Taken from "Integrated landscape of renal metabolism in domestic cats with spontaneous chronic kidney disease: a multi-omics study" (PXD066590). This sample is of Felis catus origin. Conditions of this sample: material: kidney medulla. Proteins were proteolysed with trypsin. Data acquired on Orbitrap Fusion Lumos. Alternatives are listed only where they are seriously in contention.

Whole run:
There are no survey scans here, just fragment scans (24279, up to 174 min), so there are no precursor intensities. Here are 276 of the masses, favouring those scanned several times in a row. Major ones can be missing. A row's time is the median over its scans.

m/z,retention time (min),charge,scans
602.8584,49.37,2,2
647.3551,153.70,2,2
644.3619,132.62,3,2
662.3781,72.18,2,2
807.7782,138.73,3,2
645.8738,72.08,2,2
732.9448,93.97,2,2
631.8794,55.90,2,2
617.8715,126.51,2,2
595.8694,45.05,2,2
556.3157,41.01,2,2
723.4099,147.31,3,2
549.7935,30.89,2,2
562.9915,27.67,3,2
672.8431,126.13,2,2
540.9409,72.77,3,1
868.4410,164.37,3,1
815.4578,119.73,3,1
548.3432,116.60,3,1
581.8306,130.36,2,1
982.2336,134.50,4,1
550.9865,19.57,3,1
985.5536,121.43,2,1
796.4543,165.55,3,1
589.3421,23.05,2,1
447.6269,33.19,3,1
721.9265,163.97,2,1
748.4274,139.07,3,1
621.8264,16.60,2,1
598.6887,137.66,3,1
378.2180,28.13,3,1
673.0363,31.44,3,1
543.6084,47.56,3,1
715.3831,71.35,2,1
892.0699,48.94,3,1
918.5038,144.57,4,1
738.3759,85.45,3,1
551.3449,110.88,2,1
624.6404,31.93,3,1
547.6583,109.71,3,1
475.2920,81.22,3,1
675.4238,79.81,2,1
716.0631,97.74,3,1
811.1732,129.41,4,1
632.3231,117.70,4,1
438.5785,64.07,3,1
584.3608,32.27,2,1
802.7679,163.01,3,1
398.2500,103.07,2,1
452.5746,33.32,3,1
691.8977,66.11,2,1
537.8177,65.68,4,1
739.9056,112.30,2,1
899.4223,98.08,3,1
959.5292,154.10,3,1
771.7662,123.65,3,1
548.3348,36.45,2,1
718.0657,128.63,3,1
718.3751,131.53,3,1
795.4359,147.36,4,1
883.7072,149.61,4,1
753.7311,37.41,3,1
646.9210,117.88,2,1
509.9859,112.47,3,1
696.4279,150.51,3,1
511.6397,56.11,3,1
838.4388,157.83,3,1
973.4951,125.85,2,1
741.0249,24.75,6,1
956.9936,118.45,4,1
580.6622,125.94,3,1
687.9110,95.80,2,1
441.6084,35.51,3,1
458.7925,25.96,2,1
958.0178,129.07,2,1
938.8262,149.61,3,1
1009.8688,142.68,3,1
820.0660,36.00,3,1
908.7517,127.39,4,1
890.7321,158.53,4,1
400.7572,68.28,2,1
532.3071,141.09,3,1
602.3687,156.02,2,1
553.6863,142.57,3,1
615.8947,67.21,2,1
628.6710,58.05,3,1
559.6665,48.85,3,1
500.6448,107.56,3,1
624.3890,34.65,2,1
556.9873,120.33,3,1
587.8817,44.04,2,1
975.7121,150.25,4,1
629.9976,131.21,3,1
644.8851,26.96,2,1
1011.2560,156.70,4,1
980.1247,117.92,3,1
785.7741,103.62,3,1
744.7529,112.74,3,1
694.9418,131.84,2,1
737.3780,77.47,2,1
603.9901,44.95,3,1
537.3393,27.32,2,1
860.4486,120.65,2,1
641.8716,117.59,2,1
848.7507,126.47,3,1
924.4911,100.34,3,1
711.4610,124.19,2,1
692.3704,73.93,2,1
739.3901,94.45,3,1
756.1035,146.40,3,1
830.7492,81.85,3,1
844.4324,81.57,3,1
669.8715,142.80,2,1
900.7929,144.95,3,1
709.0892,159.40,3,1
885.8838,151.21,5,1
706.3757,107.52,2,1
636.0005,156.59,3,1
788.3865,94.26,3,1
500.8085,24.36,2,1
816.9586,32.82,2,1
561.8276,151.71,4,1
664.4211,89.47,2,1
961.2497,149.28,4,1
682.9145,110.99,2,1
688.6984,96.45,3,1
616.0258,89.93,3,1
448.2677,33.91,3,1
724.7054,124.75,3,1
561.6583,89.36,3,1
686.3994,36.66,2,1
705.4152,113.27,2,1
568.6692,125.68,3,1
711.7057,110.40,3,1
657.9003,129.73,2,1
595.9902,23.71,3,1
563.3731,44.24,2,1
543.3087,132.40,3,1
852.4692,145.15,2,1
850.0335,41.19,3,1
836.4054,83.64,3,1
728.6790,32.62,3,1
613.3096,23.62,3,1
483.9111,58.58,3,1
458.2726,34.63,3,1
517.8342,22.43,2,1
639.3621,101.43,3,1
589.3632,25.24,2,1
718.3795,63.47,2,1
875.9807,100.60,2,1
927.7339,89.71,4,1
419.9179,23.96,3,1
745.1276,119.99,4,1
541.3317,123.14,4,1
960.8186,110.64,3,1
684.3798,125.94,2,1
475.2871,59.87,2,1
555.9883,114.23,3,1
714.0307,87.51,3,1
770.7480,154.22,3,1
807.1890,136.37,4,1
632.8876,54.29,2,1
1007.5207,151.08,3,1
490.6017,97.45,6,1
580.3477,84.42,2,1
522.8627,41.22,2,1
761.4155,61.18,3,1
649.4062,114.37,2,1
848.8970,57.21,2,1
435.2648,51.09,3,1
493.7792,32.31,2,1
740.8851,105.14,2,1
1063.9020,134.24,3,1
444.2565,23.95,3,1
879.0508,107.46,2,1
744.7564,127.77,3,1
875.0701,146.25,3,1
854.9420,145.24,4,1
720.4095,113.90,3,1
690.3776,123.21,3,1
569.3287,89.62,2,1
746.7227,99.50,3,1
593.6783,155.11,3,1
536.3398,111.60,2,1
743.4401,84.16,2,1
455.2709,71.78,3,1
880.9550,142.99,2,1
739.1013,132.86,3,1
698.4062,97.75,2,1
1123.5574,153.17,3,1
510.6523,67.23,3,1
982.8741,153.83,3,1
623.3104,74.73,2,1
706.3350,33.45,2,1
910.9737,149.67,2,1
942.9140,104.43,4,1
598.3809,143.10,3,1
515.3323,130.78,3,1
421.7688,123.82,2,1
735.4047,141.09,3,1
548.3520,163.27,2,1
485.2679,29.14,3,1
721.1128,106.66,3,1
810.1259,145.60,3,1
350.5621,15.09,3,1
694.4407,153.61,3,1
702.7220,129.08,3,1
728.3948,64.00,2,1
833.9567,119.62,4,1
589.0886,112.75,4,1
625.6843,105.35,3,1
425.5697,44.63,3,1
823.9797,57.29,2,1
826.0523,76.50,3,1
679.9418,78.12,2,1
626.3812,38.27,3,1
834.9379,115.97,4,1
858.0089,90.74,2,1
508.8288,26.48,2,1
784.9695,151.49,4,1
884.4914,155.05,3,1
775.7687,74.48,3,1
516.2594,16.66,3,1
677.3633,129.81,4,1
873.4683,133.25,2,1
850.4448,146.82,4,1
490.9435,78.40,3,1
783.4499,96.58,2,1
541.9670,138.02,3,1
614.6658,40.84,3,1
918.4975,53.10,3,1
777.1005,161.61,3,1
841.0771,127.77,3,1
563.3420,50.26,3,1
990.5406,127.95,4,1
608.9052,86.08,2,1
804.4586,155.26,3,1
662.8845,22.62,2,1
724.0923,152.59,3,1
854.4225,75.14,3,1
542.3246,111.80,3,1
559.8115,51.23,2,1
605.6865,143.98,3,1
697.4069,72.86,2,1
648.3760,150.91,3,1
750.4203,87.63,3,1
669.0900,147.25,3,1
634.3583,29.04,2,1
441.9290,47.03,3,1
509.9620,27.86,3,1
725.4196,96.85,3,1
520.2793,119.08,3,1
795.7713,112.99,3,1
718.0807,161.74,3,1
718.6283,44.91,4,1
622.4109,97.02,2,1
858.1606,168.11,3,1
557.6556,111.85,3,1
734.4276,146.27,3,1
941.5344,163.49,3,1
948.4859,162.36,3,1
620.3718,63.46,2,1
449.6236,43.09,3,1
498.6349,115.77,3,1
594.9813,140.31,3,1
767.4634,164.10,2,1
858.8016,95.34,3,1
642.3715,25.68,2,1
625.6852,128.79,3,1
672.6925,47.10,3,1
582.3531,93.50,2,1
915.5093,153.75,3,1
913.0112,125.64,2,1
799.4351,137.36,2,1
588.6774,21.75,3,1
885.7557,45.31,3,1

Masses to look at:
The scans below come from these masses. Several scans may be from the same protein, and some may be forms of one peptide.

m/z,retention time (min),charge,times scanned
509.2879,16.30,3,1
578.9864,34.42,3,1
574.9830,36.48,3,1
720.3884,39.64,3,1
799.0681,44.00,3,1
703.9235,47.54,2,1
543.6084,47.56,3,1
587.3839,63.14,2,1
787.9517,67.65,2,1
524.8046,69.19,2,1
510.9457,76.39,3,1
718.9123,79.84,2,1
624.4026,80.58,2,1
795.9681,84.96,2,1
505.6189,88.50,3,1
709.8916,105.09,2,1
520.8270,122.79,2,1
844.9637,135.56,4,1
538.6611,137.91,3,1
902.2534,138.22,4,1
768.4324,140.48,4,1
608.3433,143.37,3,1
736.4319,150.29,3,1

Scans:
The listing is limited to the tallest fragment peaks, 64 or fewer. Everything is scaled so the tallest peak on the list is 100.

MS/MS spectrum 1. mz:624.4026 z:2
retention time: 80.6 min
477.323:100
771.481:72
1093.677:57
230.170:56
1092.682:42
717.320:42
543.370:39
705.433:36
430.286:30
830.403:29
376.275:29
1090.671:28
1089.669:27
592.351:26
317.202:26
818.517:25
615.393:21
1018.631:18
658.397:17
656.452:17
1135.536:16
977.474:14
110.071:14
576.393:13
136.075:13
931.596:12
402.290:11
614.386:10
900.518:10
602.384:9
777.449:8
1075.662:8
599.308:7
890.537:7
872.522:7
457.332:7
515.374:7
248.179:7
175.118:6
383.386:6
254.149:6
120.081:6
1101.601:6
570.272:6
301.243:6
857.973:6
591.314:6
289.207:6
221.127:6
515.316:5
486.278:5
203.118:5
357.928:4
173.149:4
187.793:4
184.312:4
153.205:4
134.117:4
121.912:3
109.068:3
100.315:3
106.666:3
Hits: {"[TMT6plex]-SLILDTK[TMT6plex]": 0.99}
Identified fragments: 376.275 = y1 | 477.323 = y2 | 592.351 = y3 | 705.433 = y4 | 818.517 = y5 | 931.596 = y6 | 317.202 = b1 | 430.286 = b2 | 543.370 = b3 | 656.452 = b4 | 771.481 = b5 | 872.522 = b6 | 289.207 = a1 | 402.290 = a2 | 515.374 = a3 | 615.393 = prec-H2O²⁺ | 230.170 = whole tag

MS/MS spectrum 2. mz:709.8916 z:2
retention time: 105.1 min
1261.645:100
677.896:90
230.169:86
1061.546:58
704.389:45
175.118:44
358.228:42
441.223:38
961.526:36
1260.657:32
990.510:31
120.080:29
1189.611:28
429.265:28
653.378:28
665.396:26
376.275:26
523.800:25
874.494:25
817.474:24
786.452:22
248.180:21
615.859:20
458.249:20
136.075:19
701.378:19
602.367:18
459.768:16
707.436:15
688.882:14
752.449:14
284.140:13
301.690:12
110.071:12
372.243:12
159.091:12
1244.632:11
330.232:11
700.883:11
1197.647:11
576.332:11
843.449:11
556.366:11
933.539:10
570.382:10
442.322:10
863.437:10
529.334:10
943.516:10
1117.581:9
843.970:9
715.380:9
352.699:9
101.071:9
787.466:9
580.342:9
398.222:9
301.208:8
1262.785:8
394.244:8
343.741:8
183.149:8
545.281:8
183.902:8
Hits: {"[TMT6plex]-QAFQIGSPWR": 0.99}
Identified fragments: 175.118 = y1 | 458.249 = y3 | 545.281 = y4 | 715.380 = y6 | 843.449 = y7 | 990.510 = y8 | 1061.546 = y9 | 358.228 = b1 | 429.265 = b2 | 576.332 = b3 | 704.389 = b4 | 817.474 = b5 | 874.494 = b6 | 961.526 = b7 | 441.223 = y3-NH3 | 943.516 = b7-H2O | 330.232 = a1 | 700.883 = prec-H2O²⁺ | 701.378 = prec-NH3²⁺ | 101.071 = Imm-Q | 120.080 = Imm-F | 159.091 = Imm-W | 230.169 = whole tag

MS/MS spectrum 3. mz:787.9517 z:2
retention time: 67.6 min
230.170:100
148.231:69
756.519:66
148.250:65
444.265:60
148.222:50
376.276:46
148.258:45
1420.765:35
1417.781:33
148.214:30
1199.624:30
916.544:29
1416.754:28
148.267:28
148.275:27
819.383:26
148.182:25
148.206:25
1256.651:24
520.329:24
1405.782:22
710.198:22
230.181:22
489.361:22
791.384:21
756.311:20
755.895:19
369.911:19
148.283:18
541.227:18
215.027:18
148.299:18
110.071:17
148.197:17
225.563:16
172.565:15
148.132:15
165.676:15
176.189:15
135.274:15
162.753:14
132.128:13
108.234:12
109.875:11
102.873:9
Hits: {"[TMT6plex]-VDSQC[Carbamidomethyl]PGLLK[TMT6plex]": 0.99}
Identified fragments: 376.276 = y1 | 489.361 = y2 | 756.519 = y5 | 916.544 = y6 | 444.265 = b2 | 819.383 = b5 | 1199.624 = b9 | 230.170 = whole tag

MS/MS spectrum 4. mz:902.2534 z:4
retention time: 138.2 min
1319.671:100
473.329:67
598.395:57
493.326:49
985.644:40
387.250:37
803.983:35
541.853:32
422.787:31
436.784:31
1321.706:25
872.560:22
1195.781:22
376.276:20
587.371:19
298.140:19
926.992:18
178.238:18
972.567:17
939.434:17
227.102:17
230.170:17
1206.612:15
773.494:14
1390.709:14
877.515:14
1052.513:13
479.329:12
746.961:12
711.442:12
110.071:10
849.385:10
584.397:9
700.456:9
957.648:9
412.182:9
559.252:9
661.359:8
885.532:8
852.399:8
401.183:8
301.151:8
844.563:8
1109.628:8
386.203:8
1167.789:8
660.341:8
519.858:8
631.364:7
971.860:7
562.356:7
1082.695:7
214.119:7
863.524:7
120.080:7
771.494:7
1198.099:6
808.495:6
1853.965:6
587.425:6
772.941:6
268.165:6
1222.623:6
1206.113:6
Hits: {"[TMT6plex]-K[TMT6plex]GEVLPLPEANFPSFSLPDHSNALNPK[TMT6plex]": 0.99}
Identified fragments: 376.276 = y1 | 473.329 = y2 | 587.371 = y3 | 700.456 = y4 | 771.494 = y5 | 885.532 = y6 | 972.567 = y7 | 1109.628 = y8 | 1321.706 = y10 | 661.359 = y10²⁺ | 926.992 = y15²⁺ | 1206.113 = y20²⁺ | 587.425 = b1 | 773.494 = b3 | 387.250 = b3²⁺ | 872.560 = b4 | 436.784 = b4²⁺ | 985.644 = b5 | 493.326 = b5²⁺ | 1082.695 = b6 | 541.853 = b6²⁺ | 1195.781 = b7 | 598.395 = b7²⁺ | 711.442 = b9²⁺ | 746.961 = b10²⁺ | 803.983 = b11²⁺ | 877.515 = b12²⁺ | 844.563 = a4 | 957.648 = a5 | 1167.789 = a7 | 227.102 = int(PE) | 298.140 = int(PEA) | 386.203 = int(SNAL) | 412.182 = int(PEAN) | 559.252 = int(PEANF) | 110.071 = Imm-H | 120.080 = Imm-F | 230.170 = whole tag | 1206.612 = y20²⁺ 13C

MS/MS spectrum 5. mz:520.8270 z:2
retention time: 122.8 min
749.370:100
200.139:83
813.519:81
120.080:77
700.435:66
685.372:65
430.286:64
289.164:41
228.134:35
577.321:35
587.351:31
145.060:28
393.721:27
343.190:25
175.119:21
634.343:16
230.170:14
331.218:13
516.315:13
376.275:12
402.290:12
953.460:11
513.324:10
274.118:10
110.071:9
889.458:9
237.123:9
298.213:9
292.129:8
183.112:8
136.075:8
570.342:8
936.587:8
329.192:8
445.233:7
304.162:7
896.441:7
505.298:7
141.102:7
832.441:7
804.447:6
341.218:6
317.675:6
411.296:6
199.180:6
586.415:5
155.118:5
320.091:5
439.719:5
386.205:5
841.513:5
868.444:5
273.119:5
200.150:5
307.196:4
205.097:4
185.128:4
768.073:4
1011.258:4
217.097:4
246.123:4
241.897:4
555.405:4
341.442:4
Hits: unknown

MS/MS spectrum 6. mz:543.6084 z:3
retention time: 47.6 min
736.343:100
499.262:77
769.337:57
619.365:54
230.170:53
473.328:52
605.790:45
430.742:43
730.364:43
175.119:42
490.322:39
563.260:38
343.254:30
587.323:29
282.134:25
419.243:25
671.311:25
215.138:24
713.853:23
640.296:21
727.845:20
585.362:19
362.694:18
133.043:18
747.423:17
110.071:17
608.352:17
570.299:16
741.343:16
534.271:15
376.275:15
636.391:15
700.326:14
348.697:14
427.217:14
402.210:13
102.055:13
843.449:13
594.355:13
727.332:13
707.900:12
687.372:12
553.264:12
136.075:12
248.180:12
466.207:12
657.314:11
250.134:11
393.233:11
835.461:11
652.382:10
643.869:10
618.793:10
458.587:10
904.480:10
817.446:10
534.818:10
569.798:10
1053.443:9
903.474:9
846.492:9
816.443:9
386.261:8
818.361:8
Hits: {"[TMT6plex]-YC[Carbamidomethyl]SEIGRDMLR": 0.99}
Identified fragments: 175.119 = y1 | 419.243 = y3 | 534.271 = y4 | 430.742 = y7²⁺ | 618.793 = y10²⁺ | 393.233 = b1 | 553.264 = b2 | 640.296 = b3 | 769.337 = b4 | 605.790 = b8²⁺ | 671.311 = b9²⁺ | 727.845 = b10²⁺ | 730.364 = y6-NH3 | 843.449 = y7-NH3 | 741.343 = a4 | 102.055 = Imm-E | 133.043 = Imm-C(cam) | 136.075 = Imm-Y | 230.170 = whole tag

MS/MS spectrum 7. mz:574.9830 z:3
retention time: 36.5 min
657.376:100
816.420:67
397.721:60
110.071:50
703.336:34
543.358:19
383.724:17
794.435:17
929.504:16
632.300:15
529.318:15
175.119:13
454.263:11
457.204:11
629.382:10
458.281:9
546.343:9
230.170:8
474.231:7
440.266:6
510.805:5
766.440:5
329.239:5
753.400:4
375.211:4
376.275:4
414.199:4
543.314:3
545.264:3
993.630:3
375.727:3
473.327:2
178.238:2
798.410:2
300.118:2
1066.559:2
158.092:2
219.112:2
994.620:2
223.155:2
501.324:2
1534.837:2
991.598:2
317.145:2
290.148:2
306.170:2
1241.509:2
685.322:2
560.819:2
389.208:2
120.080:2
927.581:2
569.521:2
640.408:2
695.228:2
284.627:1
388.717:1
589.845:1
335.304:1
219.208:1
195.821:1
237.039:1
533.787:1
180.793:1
Hits: {"[TMT6plex]-VEAQHILASAPSDR": 0.99}
Identified fragments: 175.119 = y1 | 290.148 = y2 | 474.231 = y4 | 545.264 = y5 | 632.300 = y6 | 703.336 = y7 | 816.420 = y8 | 929.504 = y9 | 1066.559 = y10 | 533.787 = y10²⁺ | 329.239 = b1 | 458.281 = b2 | 529.318 = b3 | 657.376 = b4 | 794.435 = b5 | 397.721 = b5²⁺ | 454.263 = b6²⁺ | 510.805 = b7²⁺ | 589.845 = b9²⁺ | 158.092 = y1-NH3 | 457.204 = y4-NH3 | 685.322 = y7-H2O | 798.410 = y8-H2O | 440.266 = b2-H2O | 388.717 = b5-H2O²⁺ | 389.208 = b5-NH3²⁺ | 501.324 = a3 | 629.382 = a4 | 766.440 = a5 | 300.118 = int(PSD) | 110.071 = Imm-H | 230.170 = whole tag

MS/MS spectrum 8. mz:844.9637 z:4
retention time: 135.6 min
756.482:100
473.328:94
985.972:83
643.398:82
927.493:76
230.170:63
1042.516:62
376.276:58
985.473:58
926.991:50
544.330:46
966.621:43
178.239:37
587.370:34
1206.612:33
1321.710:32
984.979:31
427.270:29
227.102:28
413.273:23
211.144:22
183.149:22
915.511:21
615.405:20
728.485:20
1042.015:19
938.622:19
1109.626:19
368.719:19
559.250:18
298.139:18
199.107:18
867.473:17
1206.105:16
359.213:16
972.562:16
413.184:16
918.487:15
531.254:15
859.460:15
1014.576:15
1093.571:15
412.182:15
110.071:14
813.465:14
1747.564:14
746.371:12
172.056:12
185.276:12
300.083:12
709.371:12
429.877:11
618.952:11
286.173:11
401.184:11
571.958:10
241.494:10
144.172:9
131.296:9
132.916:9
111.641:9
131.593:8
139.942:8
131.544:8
Relative to scan 4, this peptide measures about 229.16 Da lighter. Recurring here: scan 4's y1, y2, y3, y7, y8, y10, y15²⁺ and y20²⁺. Shifted by that mass, divided by the ion's charge: that scan's b3 to 544.330, b4 to 643.398, b5 to 756.482, b6²⁺ to 427.270, b7 to 966.621.
Hits: {"K[TMT6plex]GEVLPLPEANFPSFSLPDHSNALNPK[TMT6plex]": 0.85}
Identified fragments: 376.276 = y1 | 473.328 = y2 | 587.370 = y3 | 972.562 = y7 | 1109.626 = y8 | 1321.710 = y10 | 926.991 = y15²⁺ | 1206.105 = y20²⁺ | 544.330 = b3 | 643.398 = b4 | 756.482 = b5 | 427.270 = b6²⁺ | 966.621 = b7 | 918.487 = y15-NH3²⁺ | 615.405 = a4 | 728.485 = a5 | 938.622 = a7 | 298.139 = int(PEA) | 412.182 = int(PEAN) | 559.250 = int(PEANF) | 110.071 = Imm-H | 230.170 = whole tag | 927.493 = y15²⁺ 13C | 1206.612 = y20²⁺ 13C

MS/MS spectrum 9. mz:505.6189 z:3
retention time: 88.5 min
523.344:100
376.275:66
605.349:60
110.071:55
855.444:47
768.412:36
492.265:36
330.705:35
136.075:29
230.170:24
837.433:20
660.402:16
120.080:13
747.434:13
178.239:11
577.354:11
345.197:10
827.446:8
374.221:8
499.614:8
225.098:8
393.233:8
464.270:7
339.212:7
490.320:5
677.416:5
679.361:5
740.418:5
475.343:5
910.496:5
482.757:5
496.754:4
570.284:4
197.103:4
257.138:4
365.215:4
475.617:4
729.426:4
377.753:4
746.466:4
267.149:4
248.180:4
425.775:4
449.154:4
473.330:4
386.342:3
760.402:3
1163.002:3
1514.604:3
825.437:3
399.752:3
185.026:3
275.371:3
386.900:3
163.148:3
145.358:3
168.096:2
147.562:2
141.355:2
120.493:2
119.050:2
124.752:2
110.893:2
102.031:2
Hits: {"[TMT6plex]-DFLYSHFK[TMT6plex]": 0.99}
Identified fragments: 376.275 = y1 | 523.344 = y2 | 660.402 = y3 | 330.705 = y3²⁺ | 747.434 = y4 | 374.221 = y4²⁺ | 910.496 = y5 | 345.197 = b1 | 492.265 = b2 | 605.349 = b3 | 768.412 = b4 | 855.444 = b5 | 496.754 = b6²⁺ | 570.284 = b7²⁺ | 729.426 = y4-H2O | 365.215 = y4-H2O²⁺ | 837.433 = b5-H2O | 464.270 = a2 | 577.354 = a3 | 740.418 = a4 | 827.446 = a5 | 499.614 = prec-H2O³⁺ | 197.103 = int(SH-CO) | 225.098 = int(SH) | 110.071 = Imm-H | 120.080 = Imm-F | 136.075 = Imm-Y | 230.170 = whole tag

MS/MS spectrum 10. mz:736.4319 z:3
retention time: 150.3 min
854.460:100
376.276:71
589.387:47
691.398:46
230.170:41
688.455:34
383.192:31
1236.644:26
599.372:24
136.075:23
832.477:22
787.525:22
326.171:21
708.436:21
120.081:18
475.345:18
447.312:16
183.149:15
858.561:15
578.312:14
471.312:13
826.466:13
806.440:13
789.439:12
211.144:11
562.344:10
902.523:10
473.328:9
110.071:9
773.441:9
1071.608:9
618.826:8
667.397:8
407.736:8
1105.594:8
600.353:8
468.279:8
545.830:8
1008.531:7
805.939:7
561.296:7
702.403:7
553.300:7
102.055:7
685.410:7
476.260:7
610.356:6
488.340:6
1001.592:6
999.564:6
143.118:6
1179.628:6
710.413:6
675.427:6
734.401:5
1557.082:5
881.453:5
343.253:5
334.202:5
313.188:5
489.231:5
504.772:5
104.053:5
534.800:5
Hits: {"[TMT6plex]-YNALYPLDGLAVVNVK[TMT6plex]": 0.99}
Identified fragments: 376.276 = y1 | 475.345 = y2 | 589.387 = y3 | 688.455 = y4 | 787.525 = y5 | 858.561 = y6 | 578.312 = b3 | 691.398 = b4 | 854.460 = b5 | 1179.628 = b8 | 1236.644 = b9 | 826.466 = a5 | 183.149 = int(PL-CO) | 211.144 = int(PL) | 313.188 = int(VVN) | 326.171 = int(PLD) | 383.192 = int(PLDG) | 489.231 = int(YPLD) | 136.075 = Imm-Y | 230.170 = whole tag

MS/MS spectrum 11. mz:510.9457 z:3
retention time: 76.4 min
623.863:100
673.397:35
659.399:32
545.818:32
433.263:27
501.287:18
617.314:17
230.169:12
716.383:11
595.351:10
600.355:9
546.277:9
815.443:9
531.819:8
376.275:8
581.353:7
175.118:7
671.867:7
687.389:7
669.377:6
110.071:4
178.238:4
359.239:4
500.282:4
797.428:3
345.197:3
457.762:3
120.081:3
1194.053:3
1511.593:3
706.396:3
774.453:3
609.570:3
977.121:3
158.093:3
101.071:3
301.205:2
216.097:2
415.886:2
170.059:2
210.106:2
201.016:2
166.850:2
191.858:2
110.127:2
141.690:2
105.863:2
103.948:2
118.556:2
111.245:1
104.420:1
Hits: {"[TMT6plex]-GVDVSQVAWQGR": 0.99}
Identified fragments: 175.118 = y1 | 546.277 = y4 | 617.314 = y5 | 716.383 = y6 | 501.287 = b3 | 600.355 = b4 | 687.389 = b5 | 815.443 = b6 | 158.093 = y1-NH3 | 669.377 = b5-H2O | 797.428 = b6-H2O | 101.071 = Imm-Q | 230.169 = whole tag

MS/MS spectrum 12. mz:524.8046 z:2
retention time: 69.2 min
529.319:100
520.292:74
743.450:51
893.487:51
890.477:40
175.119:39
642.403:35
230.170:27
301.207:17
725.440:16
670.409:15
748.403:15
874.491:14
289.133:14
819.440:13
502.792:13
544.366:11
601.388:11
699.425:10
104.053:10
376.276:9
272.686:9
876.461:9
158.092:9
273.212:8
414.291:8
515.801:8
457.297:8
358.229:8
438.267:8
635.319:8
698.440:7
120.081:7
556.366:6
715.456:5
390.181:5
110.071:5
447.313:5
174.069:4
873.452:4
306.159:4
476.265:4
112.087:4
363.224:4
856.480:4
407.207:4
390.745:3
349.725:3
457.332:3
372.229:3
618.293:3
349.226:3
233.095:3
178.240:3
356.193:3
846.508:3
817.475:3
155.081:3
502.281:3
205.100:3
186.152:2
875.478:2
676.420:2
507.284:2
Hits: {"[TMT6plex]-ALDLTMR": 0.99}
Identified fragments: 175.119 = y1 | 306.159 = y2 | 407.207 = y3 | 520.292 = y4 | 635.319 = y5 | 748.403 = y6 | 301.207 = b1 | 414.291 = b2 | 529.319 = b3 | 642.403 = b4 | 743.450 = b5 | 874.491 = b6 | 158.092 = y1-NH3 | 289.133 = y2-NH3 | 390.181 = y3-NH3 | 502.281 = y4-H2O | 618.293 = y5-NH3 | 725.440 = b5-H2O | 856.480 = b6-H2O | 273.212 = a1 | 715.456 = a5 | 515.801 = prec-H2O²⁺ | 205.100 = int(TM-CO) | 233.095 = int(TM) | 104.053 = Imm-M | 112.087 = Imm-R-NH3 | 230.170 = whole tag

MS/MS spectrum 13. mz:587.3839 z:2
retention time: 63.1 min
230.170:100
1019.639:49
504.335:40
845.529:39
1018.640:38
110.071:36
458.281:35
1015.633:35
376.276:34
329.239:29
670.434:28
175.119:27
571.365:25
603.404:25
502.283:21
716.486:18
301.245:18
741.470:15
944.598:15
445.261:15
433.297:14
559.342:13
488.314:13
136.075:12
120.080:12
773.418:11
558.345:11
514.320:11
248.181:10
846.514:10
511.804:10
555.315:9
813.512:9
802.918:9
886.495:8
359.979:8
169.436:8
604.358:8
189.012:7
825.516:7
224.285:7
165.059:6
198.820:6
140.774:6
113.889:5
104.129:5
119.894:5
Hits: {"[TMT6plex]-VELVAGK[TMT6plex]": 0.99}
Identified fragments: 376.276 = y1 | 433.297 = y2 | 504.335 = y3 | 603.404 = y4 | 716.486 = y5 | 845.529 = y6 | 329.239 = b1 | 458.281 = b2 | 571.365 = b3 | 670.434 = b4 | 741.470 = b5 | 301.245 = a1 | 230.170 = whole tag

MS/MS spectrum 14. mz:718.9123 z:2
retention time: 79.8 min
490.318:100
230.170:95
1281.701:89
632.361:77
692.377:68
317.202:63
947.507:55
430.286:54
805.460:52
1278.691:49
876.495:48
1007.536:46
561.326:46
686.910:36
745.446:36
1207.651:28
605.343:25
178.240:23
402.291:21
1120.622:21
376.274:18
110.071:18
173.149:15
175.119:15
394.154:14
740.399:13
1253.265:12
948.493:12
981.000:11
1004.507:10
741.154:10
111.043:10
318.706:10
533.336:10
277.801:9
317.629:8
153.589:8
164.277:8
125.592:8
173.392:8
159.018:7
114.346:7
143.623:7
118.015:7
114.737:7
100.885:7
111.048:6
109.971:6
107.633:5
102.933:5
Hits: {"[TMT6plex]-SIMALSDGGK[TMT6plex]": 0.99}
Identified fragments: 376.274 = y1 | 490.318 = y3 | 605.343 = y4 | 692.377 = y5 | 805.460 = y6 | 876.495 = y7 | 1007.536 = y8 | 1120.622 = y9 | 317.202 = b1 | 430.286 = b2 | 561.326 = b3 | 632.361 = b4 | 745.446 = b5 | 947.507 = b7 | 402.291 = a2 | 533.336 = a3 | 230.170 = whole tag

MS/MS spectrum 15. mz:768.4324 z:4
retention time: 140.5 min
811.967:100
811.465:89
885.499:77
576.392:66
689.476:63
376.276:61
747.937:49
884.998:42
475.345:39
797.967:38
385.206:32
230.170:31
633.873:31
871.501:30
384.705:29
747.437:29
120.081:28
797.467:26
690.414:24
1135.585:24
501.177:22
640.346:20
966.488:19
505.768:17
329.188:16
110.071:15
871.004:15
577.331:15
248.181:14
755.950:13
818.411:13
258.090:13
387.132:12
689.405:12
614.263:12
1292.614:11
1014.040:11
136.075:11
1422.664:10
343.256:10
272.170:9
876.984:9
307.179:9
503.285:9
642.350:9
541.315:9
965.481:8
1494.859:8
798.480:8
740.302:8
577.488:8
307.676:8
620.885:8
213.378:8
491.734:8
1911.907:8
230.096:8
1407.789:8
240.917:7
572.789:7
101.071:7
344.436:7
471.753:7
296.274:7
Hits: {"[TMT6plex]-LSQERPNVLLNQFPC[Carbamidomethyl]ENLLTVK[TMT6plex]": 0.99}
Identified fragments: 376.276 = y1 | 475.345 = y2 | 576.392 = y3 | 689.476 = y4 | 343.256 = b1 | 577.331 = b8²⁺ | 633.873 = b9²⁺ | 690.414 = b10²⁺ | 747.437 = b11²⁺ | 811.465 = b12²⁺ | 884.998 = b13²⁺ | 541.315 = b3-NH3 | 387.132 = int(PC[Carbamidomethyl]E) | 501.177 = int(PC[Carbamidomethyl]EN) | 614.263 = int(PC[Carbamidomethyl]ENL) | 101.071 = Imm-Q | 120.081 = Imm-F | 230.170 = whole tag | 747.937 = b11²⁺ 13C | 811.967 = b12²⁺ 13C | 885.499 = b13²⁺ 13C

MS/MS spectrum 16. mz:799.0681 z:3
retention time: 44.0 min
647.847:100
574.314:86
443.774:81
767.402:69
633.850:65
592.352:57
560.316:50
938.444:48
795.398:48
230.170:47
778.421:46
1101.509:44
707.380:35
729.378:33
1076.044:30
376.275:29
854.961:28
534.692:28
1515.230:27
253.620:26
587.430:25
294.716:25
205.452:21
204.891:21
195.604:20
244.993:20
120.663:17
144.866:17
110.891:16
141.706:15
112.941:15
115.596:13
Hits: {"[TMT6plex]-K[TMT6plex]SPDC[Carbamidomethyl]TFYC[Carbamidomethyl]ADSEK[TMT6plex]": 0.99}
Identified fragments: 376.275 = y1 | 592.352 = y3 | 707.380 = y4 | 778.421 = y5 | 938.444 = y6 | 1101.509 = y7 | 587.430 = b1 | 443.774 = b4²⁺ | 574.314 = b6²⁺ | 647.847 = b7²⁺ | 729.378 = b8²⁺ | 230.170 = whole tag

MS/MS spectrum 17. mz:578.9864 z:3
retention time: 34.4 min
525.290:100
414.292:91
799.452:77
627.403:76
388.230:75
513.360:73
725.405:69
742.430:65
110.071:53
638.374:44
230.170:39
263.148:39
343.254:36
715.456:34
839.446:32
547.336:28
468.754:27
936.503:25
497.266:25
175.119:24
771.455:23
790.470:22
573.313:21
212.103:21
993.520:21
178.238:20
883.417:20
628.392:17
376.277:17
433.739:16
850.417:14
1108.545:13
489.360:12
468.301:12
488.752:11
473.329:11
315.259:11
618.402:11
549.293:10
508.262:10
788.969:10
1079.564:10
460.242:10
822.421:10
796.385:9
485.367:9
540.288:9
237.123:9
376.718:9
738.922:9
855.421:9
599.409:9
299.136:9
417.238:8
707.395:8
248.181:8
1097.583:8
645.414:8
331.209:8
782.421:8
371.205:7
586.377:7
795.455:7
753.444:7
Hits: unknown

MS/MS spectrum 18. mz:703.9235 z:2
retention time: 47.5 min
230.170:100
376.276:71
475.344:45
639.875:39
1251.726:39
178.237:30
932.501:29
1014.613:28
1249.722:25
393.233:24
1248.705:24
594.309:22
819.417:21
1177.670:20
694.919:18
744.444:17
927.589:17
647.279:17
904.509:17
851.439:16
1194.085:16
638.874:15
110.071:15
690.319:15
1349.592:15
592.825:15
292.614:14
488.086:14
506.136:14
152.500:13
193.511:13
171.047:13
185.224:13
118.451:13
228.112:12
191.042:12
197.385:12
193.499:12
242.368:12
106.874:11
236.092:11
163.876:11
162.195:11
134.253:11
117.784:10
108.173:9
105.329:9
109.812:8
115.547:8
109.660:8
Hits: {"[TMT6plex]-YSGGPQIVK[TMT6plex]": 0.99}
Identified fragments: 376.276 = y1 | 475.344 = y2 | 927.589 = y7 | 1014.613 = y8 | 393.233 = b1 | 594.309 = b4 | 819.417 = b6 | 932.501 = b7 | 904.509 = a7 | 694.919 = prec-H2O²⁺ | 230.170 = whole tag

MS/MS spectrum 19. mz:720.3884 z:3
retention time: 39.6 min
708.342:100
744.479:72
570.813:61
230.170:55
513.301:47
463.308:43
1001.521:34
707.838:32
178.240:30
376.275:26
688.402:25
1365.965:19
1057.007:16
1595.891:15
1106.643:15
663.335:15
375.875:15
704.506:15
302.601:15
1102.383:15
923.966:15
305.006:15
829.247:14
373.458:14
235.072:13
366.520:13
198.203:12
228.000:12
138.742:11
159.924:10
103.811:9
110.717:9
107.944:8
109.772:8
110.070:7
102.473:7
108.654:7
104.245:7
Hits: {"[TMT6plex]-K[TMT6plex]HWDDC[Carbamidomethyl]DPALSK[TMT6plex]": 0.90}
Identified fragments: 376.275 = y1 | 463.308 = y2 | 744.479 = y5 | 513.301 = b4²⁺ | 570.813 = b5²⁺ | 708.342 = b7²⁺ | 1001.521 = y7-H2O | 110.070 = Imm-H | 230.170 = whole tag

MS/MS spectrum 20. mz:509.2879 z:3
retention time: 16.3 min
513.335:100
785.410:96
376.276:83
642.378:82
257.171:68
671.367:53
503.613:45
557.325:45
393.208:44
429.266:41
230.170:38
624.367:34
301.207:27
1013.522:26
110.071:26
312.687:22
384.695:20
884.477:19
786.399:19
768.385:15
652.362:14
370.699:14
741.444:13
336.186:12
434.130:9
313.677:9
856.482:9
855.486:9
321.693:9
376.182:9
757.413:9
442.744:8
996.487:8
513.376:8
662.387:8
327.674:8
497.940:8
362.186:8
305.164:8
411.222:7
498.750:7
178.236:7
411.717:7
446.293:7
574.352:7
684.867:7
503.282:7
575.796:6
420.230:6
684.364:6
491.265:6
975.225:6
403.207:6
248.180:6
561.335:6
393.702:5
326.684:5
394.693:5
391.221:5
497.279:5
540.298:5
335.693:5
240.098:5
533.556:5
Hits: {"[TMT6plex]-AQQNNVEHK[TMT6plex]": 0.99}
Identified fragments: 376.276 = y1 | 513.335 = y2 | 257.171 = y2²⁺ | 642.378 = y3 | 321.693 = y3²⁺ | 741.444 = y4 | 855.486 = y5 | 301.207 = b1 | 429.266 = b2 | 557.325 = b3 | 671.367 = b4 | 785.410 = b5 | 884.477 = b6 | 1013.522 = b7 | 575.796 = b8²⁺ | 624.367 = y3-H2O | 312.687 = y3-H2O²⁺ | 540.298 = b3-NH3 | 768.385 = b5-NH3 | 996.487 = b7-NH3 | 757.413 = a5 | 856.482 = a6 | 503.282 = prec-H2O³⁺ | 503.613 = prec-NH3³⁺ | 110.071 = Imm-H | 230.170 = whole tag

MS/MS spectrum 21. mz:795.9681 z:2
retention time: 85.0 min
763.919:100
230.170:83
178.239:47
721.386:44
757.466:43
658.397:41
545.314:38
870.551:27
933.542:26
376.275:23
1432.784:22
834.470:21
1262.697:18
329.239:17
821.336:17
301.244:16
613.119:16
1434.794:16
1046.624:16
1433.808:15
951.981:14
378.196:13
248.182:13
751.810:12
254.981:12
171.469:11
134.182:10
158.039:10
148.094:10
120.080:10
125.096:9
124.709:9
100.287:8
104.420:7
Hits: {"[TMT6plex]-VSEIVIGQC[Carbamidomethyl]K[TMT6plex]": 0.99}
Identified fragments: 376.275 = y1 | 721.386 = y4 | 834.470 = y5 | 933.542 = y6 | 1046.624 = y7 | 1262.697 = y9 | 329.239 = b1 | 545.314 = b3 | 658.397 = b4 | 757.466 = b5 | 870.551 = b6 | 301.244 = a1 | 230.170 = whole tag

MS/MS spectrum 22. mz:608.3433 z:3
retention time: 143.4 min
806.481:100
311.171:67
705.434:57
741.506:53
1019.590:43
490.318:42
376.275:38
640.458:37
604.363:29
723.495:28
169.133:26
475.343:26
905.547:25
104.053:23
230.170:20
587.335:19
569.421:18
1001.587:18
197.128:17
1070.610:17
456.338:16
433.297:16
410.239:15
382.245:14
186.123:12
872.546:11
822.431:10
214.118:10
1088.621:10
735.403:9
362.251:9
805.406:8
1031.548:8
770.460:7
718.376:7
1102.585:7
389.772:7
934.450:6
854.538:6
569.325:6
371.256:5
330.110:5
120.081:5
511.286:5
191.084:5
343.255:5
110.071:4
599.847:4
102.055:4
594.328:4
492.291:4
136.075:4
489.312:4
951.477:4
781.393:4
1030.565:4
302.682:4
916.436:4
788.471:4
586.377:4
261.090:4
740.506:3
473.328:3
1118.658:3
Hits: {"[TMT6plex]-LLLATMESMNGGK[TMT6plex]": 0.99}
Identified fragments: 376.275 = y1 | 433.297 = y2 | 490.318 = y3 | 604.363 = y4 | 302.682 = y4²⁺ | 735.403 = y5 | 822.431 = y6 | 951.477 = y7 | 343.255 = b1 | 456.338 = b2 | 569.421 = b3 | 640.458 = b4 | 741.506 = b5 | 872.546 = b6 | 1001.587 = b7 | 1088.621 = b8 | 587.335 = y4-NH3 | 718.376 = y5-NH3 | 805.406 = y6-NH3 | 934.450 = y7-NH3 | 723.495 = b5-H2O | 854.538 = b6-H2O | 1070.610 = b8-H2O | 261.090 = int(ME) | 102.055 = Imm-E | 104.053 = Imm-M | 230.170 = whole tag

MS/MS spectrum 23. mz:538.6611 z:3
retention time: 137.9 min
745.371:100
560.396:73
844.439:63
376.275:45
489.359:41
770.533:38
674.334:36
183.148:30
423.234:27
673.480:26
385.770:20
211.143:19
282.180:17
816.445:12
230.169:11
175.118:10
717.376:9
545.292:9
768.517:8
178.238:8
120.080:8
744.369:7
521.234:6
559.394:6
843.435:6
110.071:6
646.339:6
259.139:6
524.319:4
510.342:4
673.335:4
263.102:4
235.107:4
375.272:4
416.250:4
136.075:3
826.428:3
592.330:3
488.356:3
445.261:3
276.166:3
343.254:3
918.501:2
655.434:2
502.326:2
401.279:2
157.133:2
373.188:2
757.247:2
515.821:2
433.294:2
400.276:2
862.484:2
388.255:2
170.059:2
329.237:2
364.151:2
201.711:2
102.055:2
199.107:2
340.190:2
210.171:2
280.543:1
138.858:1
Hits: {"[TMT6plex]-WEEAVPLALK[TMT6plex]": 0.99}
Identified fragments: 376.275 = y1 | 489.359 = y2 | 560.396 = y3 | 673.480 = y4 | 770.533 = y5 | 385.770 = y5²⁺ | 416.250 = b1 | 545.292 = b2 | 674.334 = b3 | 745.371 = b4 | 844.439 = b5 | 826.428 = b5-H2O | 388.255 = a1 | 646.339 = a3 | 717.376 = a4 | 816.445 = a5 | 183.148 = int(PL-CO) | 211.143 = int(PL) | 282.180 = int(PLA) | 102.055 = Imm-E | 230.169 = whole tag

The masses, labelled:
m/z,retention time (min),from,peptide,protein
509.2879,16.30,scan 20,[TMT6plex]-AQQNNVEHK[TMT6plex],RPS7
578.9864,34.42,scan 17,not assigned,-
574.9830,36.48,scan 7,[TMT6plex]-VEAQHILASAPSDR,PYCR3
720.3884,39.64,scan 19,[TMT6plex]-K[TMT6plex]HWDDC[Carbamidomethyl]DPALSK[TMT6plex],HRG
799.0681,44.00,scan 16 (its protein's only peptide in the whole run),[TMT6plex]-K[TMT6plex]SPDC[Carbamidomethyl]TFYC[Carbamidomethyl]ADSEK[TMT6plex],KCNJ15 (rests on one peptide)
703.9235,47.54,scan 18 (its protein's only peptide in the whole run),[TMT6plex]-YSGGPQIVK[TMT6plex],PPP2R5D (rests on one peptide)
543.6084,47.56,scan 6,[TMT6plex]-YC[Carbamidomethyl]SEIGRDMLR,GGT1
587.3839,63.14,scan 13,[TMT6plex]-VELVAGK[TMT6plex],"MLLT6, PHD finger containing (A0ABI7YNF9)"
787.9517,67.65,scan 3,[TMT6plex]-VDSQC[Carbamidomethyl]PGLLK[TMT6plex],WFDC2
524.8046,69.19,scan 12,[TMT6plex]-ALDLTMR,UQCRB
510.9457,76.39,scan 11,[TMT6plex]-GVDVSQVAWQGR,KHK
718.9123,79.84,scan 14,[TMT6plex]-SIMALSDGGK[TMT6plex],CALB1
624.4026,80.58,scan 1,[TMT6plex]-SLILDTK[TMT6plex],LTA4H
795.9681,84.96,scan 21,[TMT6plex]-VSEIVIGQC[Carbamidomethyl]K[TMT6plex],HRG
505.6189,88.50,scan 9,[TMT6plex]-DFLYSHFK[TMT6plex],LTA4H
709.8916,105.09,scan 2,[TMT6plex]-QAFQIGSPWR,ALDH1A1
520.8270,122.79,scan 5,not assigned,-
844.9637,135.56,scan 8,K[TMT6plex]GEVLPLPEANFPSFSLPDHSNALNPK[TMT6plex],HRG
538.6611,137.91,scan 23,[TMT6plex]-WEEAVPLALK[TMT6plex],LTA4H
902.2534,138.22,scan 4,[TMT6plex]-K[TMT6plex]GEVLPLPEANFPSFSLPDHSNALNPK[TMT6plex],HRG
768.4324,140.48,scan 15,[TMT6plex]-LSQERPNVLLNQFPC[Carbamidomethyl]ENLLTVK[TMT6plex],TTLL12
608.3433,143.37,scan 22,[TMT6plex]-LLLATMESMNGGK[TMT6plex],ALDH1A1
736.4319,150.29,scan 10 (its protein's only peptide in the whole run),[TMT6plex]-YNALYPLDGLAVVNVK[TMT6plex],EXOC8 (rests on one peptide)

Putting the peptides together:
- Scans 1, 9 and 23: 3 peptides of Leukotriene A(4) hydrolase (LTA4H, A0ABI7XWI5). These scans cover residues 52-58, 427-434 and 556-565 of its 619 residues.
- Scans 2 and 22: 2 peptides of Aldehyde dehydrogenase domain-containing protein (ALDH1A1, A0ABI7Y9T4). These scans cover residues 69-78 and 101-113 of its 501 residues.
- Scans 4, 8, 19 and 21: 3 peptides of Histidine-rich glycoprotein (HRG, A0ABI7ZG80). These scans cover residues 101-112, 114-123 and 501-527 of its 571 residues.